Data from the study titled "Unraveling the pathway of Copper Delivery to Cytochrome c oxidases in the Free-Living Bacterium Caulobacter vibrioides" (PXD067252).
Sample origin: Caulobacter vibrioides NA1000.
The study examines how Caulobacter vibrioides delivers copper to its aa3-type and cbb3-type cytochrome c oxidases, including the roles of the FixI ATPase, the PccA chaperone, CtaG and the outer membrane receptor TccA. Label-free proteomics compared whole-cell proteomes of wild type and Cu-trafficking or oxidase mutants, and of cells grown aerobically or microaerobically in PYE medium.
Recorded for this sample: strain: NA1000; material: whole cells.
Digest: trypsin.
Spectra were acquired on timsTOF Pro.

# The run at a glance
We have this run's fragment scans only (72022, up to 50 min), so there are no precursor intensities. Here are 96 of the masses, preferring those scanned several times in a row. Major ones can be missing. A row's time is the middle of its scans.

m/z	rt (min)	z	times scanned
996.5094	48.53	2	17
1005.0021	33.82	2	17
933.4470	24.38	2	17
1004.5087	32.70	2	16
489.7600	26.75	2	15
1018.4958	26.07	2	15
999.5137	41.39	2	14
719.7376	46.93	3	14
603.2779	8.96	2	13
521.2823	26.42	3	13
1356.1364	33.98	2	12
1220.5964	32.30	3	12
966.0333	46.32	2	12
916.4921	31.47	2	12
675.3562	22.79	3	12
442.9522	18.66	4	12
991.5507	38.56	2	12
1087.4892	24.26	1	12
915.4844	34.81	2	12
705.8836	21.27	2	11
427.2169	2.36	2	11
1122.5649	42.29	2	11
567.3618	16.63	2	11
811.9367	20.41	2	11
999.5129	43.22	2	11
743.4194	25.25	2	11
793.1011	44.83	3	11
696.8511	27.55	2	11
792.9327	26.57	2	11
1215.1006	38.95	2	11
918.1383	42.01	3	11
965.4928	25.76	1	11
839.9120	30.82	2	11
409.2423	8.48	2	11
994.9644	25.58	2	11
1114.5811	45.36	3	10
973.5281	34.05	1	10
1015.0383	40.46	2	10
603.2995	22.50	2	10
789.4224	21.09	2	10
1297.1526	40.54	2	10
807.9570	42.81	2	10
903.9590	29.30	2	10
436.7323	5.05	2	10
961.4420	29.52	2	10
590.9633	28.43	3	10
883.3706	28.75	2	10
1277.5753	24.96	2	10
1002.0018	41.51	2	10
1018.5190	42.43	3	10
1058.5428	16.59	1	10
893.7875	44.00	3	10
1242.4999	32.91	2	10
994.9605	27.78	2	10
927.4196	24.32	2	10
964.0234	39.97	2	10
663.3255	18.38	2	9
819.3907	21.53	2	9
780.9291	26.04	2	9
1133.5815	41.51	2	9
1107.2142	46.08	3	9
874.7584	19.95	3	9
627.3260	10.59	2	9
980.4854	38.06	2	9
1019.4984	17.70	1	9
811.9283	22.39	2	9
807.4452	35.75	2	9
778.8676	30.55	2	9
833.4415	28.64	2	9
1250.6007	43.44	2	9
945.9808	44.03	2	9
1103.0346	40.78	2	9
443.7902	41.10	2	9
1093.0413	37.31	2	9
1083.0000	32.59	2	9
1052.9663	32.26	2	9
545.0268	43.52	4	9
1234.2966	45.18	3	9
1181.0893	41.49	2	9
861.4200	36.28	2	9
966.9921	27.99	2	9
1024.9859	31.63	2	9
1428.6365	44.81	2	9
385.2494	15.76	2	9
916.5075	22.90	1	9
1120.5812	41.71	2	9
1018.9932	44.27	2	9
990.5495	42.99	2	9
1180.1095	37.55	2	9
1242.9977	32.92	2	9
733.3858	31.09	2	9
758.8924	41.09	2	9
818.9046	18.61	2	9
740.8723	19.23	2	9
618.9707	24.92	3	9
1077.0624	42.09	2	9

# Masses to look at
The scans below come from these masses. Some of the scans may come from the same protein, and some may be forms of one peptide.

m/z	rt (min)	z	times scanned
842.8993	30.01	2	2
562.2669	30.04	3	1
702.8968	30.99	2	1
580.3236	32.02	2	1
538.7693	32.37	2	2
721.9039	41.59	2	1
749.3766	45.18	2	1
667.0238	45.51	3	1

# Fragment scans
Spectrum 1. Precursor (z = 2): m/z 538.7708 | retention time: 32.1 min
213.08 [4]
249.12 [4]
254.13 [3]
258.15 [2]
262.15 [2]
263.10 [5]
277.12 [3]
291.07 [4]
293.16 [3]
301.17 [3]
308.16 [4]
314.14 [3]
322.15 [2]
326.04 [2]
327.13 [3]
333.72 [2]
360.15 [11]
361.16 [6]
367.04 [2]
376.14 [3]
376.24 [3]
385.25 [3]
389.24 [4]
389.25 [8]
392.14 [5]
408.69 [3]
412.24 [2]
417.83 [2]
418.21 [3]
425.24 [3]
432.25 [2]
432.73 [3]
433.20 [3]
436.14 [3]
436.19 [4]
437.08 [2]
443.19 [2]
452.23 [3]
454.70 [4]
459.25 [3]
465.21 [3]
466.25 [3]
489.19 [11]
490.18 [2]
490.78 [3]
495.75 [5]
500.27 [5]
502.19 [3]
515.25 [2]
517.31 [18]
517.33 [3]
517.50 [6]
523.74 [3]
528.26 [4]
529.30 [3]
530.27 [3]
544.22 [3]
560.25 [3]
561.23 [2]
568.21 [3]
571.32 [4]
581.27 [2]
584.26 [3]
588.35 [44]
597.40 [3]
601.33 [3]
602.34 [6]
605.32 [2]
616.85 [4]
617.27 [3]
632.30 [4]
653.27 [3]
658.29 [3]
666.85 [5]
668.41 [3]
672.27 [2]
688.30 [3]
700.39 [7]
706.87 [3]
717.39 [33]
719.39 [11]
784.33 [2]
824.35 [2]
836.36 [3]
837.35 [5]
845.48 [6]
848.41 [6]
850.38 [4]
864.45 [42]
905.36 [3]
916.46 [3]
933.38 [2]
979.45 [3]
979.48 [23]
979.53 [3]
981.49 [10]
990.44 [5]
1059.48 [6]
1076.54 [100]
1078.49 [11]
Peaks accounted for: {"1076.54": "parent", "588.35": "y5", "864.45": "y7", "717.39": "y6", "979.48": "y8", "517.31": "y4", "489.19": "b4", "360.15": "b3", "389.25": "y3", "392.14": "internal-DFE", "213.08": "b2", "571.32": "y5-NH3", "530.27": "parent-NH3^2", "432.73": "y7^2", "688.30": "b6"}
Proposed peptide: PDFEAQLTR
Conf.: 0.99
From: Uncharacterized protein (CCNA_01722, A0A0H3C833)

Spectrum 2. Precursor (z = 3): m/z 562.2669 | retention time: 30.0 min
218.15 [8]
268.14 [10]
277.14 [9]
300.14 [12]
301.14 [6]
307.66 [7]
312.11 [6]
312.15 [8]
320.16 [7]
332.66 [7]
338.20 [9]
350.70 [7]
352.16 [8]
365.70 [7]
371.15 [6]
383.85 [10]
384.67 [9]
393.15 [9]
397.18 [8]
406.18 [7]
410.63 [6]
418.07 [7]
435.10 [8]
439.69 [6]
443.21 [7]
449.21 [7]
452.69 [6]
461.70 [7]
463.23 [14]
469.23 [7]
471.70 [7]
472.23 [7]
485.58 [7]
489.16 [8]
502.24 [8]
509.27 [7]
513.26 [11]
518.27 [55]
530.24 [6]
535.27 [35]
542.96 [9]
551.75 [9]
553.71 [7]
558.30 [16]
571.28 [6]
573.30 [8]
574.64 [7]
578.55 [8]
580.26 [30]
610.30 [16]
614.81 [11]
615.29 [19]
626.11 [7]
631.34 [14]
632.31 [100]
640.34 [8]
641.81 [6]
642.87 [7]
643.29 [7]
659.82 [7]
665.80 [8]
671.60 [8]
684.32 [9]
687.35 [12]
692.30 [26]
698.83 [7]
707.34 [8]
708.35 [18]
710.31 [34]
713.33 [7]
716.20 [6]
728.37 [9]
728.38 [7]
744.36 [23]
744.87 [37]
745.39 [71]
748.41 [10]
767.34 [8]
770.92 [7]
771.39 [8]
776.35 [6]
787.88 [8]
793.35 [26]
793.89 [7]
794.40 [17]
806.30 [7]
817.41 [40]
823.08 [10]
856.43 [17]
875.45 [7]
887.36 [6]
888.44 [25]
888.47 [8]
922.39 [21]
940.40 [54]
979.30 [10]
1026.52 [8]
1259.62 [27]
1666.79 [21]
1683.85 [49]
Peaks accounted for: {"632.31": "y6", "745.39": "y7", "518.27": "y5", "940.40": "b9", "710.31": "b7", "692.30": "b7-H2O", "793.35": "b8-H2O", "922.39": "b9-H2O", "615.29": "y6-NH3", "856.43": "y8-H2O", "393.15": "b4-H2O", "728.37": "y7-NH3", "218.15": "y2", "397.18": "b8-H2O^2", "406.18": "b8^2", "461.70": "b9-H2O^2"}
Proposed peptide: EGSHGLETEINGGWAK
Conf.: 0.90
From: Uncharacterized protein (CCNA_01722, A0A0H3C833)

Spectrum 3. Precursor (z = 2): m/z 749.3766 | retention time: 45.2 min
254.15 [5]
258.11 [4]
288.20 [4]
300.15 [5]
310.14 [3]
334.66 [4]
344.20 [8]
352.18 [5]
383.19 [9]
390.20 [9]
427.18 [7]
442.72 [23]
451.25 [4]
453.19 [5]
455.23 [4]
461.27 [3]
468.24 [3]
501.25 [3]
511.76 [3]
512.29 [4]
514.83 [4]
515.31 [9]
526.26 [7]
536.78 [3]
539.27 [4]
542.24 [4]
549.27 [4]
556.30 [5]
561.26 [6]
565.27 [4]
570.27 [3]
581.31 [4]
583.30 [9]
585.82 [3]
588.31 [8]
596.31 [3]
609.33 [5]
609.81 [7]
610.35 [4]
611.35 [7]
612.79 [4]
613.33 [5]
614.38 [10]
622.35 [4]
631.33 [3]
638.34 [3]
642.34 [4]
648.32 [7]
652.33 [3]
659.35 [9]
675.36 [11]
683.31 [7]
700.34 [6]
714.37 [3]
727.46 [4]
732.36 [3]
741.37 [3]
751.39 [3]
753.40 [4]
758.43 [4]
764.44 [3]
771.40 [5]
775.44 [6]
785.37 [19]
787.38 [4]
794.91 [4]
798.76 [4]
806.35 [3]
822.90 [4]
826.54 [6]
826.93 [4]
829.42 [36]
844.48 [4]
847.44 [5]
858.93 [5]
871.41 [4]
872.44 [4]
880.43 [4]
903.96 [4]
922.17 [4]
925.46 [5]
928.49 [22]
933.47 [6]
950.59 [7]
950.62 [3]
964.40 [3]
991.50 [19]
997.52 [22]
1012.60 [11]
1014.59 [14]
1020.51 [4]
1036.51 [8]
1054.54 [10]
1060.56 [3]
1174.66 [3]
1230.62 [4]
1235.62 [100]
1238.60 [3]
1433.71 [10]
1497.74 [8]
Peaks accounted for: none
Proposed peptide: unassigned
Part of the spectrum fits: LGTAEIESALVAHETVAEAAVVGYPHDIK/4 at m/z 748.39, with y5 609.33, b7 714.37, y7 829.42, b9 872.44, y8 928.49

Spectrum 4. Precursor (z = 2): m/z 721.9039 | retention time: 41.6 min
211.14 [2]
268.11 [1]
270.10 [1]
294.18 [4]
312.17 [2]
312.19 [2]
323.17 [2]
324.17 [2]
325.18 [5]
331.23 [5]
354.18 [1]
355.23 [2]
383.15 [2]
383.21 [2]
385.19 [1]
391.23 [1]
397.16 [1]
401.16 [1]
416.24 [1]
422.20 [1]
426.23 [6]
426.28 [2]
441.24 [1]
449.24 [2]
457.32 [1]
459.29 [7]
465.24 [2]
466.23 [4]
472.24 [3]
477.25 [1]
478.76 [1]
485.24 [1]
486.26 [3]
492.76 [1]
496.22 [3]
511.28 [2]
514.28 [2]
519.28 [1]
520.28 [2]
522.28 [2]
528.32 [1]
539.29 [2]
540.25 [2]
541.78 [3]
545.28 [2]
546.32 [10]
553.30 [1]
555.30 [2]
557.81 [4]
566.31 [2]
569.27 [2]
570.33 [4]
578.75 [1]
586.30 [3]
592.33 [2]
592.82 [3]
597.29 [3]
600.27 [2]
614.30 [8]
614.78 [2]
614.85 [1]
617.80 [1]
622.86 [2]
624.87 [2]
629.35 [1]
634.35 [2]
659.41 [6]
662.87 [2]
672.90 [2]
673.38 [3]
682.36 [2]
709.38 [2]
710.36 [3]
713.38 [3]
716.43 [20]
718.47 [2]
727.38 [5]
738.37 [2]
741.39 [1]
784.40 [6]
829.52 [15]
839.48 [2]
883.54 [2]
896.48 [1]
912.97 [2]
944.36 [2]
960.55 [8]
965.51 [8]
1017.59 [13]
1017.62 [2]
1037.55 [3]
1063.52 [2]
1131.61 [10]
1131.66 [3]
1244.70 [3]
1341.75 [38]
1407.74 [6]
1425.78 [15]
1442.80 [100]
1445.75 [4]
Peaks accounted for: {"1442.80": "parent", "1341.75": "y13", "716.43": "y7", "829.52": "y8", "1017.59": "y10", "546.32": "y5", "1131.61": "y11", "960.55": "y9", "614.30": "b6", "459.29": "y4", "659.41": "y6", "426.23": "b4", "784.40": "b8", "331.23": "y3", "727.38": "b7", "294.18": "b3-H2O", "557.81": "y11-NH3^2", "466.23": "b5-NH3", "586.30": "a6", "710.36": "b7-NH3", "1244.70": "y12", "465.24": "b5-H2O", "662.87": "y13-NH3^2", "709.38": "b7-H2O", "312.19": "b3", "622.86": "y12^2", "566.31": "y11^2", "528.32": "y5-H2O"}
Proposed peptide: TPLNGMLGLSQALK
Conf.: 0.99
From: histidine kinase (CCNA_00760, A0A0H3C5H6)

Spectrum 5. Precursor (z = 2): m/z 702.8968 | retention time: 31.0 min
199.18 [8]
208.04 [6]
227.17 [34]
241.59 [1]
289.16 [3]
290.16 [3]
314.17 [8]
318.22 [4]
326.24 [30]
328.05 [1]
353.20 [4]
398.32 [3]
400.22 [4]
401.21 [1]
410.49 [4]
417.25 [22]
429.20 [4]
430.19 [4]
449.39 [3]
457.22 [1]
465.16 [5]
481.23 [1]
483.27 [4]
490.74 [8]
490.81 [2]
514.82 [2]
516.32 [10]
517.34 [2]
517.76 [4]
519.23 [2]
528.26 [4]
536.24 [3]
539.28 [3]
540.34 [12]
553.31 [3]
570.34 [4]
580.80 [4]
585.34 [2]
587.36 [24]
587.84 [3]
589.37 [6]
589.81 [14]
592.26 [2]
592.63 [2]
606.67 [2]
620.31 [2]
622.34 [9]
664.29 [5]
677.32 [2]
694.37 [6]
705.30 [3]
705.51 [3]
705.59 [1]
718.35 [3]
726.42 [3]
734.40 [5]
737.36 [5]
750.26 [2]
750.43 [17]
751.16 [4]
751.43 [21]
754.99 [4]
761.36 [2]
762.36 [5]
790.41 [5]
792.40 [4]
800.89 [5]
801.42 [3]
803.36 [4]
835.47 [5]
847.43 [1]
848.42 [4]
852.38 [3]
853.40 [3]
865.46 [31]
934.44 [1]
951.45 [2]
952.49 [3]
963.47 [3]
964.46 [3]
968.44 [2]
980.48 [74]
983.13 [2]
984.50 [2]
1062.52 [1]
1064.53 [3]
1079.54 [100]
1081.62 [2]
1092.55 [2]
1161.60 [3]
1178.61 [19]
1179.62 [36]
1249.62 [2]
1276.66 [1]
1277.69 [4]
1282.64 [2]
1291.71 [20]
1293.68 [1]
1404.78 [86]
Peaks accounted for: {"1079.54": "y9", "1404.78": "parent", "980.48": "y8", "227.17": "b2", "865.46": "y7", "326.24": "b3", "587.36": "y5", "417.25": "y3", "1291.71": "y11", "1178.61": "y10", "750.43": "y6", "589.81": "y10^2", "540.34": "b5", "516.32": "y4", "199.18": "a2", "490.74": "y8^2", "314.17": "internal-VVD", "694.37": "parent-NH3^2", "465.16": "internal-DDYA", "580.80": "y10-H2O^2", "429.20": "internal-VVDD", "848.42": "y7-NH3", "570.34": "y5-NH3", "1161.60": "y10-NH3", "963.47": "y8-NH3", "1062.52": "y9-NH3", "847.43": "y7-H2O"}
Proposed peptide: LLVVDDYAVNRK
Conf.: 0.99
From: histidine kinase (CCNA_00760, A0A0H3C5H6)

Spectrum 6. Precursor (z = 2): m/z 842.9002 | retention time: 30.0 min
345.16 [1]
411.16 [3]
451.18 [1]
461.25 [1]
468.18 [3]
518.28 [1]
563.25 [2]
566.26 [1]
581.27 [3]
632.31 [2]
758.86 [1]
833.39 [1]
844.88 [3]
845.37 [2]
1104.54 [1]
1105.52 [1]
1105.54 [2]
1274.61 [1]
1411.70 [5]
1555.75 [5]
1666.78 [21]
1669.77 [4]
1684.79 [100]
Peaks accounted for: {"1684.79": "parent", "1411.70": "y13", "1555.75": "y15", "468.18": "b5", "411.16": "b4", "581.27": "b6", "632.31": "y6", "563.25": "b6-H2O", "518.28": "y5", "1104.54": "y10", "1274.61": "y12", "461.25": "y4"}
Proposed peptide: EGSHGLETEINGGWAK
Conf.: 0.99
From: Uncharacterized protein (CCNA_01722, A0A0H3C833)

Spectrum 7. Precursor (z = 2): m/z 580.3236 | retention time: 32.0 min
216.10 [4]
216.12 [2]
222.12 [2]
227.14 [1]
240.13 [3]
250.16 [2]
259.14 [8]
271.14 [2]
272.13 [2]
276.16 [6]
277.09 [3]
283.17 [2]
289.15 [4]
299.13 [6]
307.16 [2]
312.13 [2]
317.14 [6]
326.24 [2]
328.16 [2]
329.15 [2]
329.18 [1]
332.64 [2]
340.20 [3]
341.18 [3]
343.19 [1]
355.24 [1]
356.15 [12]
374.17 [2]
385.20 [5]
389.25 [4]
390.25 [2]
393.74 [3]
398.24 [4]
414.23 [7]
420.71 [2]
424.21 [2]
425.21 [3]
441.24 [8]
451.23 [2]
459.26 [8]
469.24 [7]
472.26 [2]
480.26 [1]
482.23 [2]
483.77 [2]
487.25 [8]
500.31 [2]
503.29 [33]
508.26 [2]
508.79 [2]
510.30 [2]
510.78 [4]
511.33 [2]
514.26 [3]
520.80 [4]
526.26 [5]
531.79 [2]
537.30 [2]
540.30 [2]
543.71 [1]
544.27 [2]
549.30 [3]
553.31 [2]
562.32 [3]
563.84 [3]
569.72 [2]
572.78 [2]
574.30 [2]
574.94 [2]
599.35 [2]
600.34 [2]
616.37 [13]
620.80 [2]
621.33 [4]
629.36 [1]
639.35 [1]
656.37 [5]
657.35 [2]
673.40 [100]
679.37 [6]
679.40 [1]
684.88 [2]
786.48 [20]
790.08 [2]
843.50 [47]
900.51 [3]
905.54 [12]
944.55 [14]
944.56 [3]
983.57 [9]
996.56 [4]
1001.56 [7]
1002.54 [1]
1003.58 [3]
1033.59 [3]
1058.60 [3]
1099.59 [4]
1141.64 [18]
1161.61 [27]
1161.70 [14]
Peaks accounted for: {"673.40": "y6", "843.50": "y8", "503.29": "y4", "786.48": "y7", "944.55": "y9", "616.37": "y5", "356.15": "b5-H2O", "983.57": "y10-H2O", "487.25": "b6", "459.26": "a6", "259.14": "y2-NH3", "469.24": "b6-H2O", "1001.56": "y10", "317.14": "b4", "276.16": "y2", "299.13": "b4-H2O", "526.26": "b7-H2O", "656.37": "y6-NH3", "398.24": "internal-LGLN", "520.80": "y11-H2O^2", "216.10": "b3", "389.25": "y3", "289.15": "a4", "1058.60": "y11", "393.74": "y7^2", "599.35": "y5-NH3", "544.27": "b7", "657.35": "b8", "374.17": "b5", "629.36": "a8", "639.35": "b8-H2O"}
Proposed peptide: TGGTGLGLNITR
Conf.: 0.99
From: histidine kinase (CCNA_00760, A0A0H3C5H6)

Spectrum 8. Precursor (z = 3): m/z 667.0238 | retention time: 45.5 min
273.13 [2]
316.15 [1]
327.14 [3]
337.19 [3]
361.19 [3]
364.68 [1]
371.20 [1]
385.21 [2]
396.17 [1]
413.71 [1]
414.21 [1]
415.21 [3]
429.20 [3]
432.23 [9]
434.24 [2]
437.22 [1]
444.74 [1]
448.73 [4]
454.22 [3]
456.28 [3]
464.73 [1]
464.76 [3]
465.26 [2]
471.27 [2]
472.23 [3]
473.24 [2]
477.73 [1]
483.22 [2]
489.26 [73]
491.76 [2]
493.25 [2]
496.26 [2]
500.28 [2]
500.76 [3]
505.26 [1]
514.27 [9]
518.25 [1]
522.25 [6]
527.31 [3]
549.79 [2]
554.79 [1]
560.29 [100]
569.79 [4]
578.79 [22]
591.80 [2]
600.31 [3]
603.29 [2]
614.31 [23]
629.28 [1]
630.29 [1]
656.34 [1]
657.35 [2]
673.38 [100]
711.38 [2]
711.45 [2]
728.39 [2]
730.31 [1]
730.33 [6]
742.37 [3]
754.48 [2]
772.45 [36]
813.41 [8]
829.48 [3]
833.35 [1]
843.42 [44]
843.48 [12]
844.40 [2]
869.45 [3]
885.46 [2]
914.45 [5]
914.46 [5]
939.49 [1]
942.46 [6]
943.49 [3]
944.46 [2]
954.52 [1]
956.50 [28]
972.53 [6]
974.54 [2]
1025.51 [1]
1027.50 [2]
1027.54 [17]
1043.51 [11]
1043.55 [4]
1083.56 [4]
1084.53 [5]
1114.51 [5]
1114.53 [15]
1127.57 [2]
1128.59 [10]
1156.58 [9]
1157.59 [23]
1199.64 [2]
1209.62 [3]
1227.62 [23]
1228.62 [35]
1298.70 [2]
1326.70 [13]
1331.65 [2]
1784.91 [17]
Peaks accounted for: {"560.29": "y5", "673.38": "y6", "489.26": "y4", "843.42": "b7", "772.45": "y7", "956.50": "b8", "1227.62": "b11", "614.31": "b11^2", "578.79": "b10^2", "1784.91": "y16", "1027.54": "b9", "1326.70": "b12", "843.48": "y8", "1128.59": "a10", "1156.58": "b10", "432.23": "y3", "514.27": "b9^2", "972.53": "y9", "569.79": "b10-H2O^2", "1043.55": "y10", "943.49": "y17^2", "415.21": "y3-NH3", "1209.62": "b11-H2O", "429.20": "internal-DIAE", "361.19": "y2", "337.19": "y6^2", "472.23": "y4-NH3", "728.39": "b6", "1298.70": "a12", "711.38": "b13-H2O^2", "413.71": "b7-NH3^2", "656.34": "y6-NH3", "505.26": "b9-H2O^2", "939.49": "b8-NH3", "954.52": "y9-H2O"}
Proposed peptide: LTEDRLDIAEAVLAGAWR
Conf.: 0.99
From: Uncharacterized protein (CCNA_03118, A0A0H3CAT4)

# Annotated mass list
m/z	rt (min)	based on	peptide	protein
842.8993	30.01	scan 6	EGSHGLETEINGGWAK	Uncharacterized protein (A0A0H3C833)
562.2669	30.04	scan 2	EGSHGLETEINGGWAK	Uncharacterized protein (A0A0H3C833)
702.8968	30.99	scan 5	LLVVDDYAVNRK	histidine kinase (A0A0H3C5H6)
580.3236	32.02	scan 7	TGGTGLGLNITR	histidine kinase (A0A0H3C5H6)
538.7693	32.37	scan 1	PDFEAQLTR	Uncharacterized protein (A0A0H3C833)
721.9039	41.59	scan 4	TPLNGMLGLSQALK	histidine kinase (A0A0H3C5H6)
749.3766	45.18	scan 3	not assigned	-
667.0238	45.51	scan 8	LTEDRLDIAEAVLAGAWR	Uncharacterized protein (A0A0H3CAT4)

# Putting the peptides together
- Scans 1, 2 and 6: 2 peptides of Uncharacterized protein (CCNA_01722, A0A0H3C833). These scans cover residues 12-20 and 83-98 of its 134 residues.
- Scans 4, 5 and 7: 3 peptides of histidine kinase (CCNA_00760, A0A0H3C5H6). These scans cover residues 214-227, 388-399 and 449-460 of its 566 residues.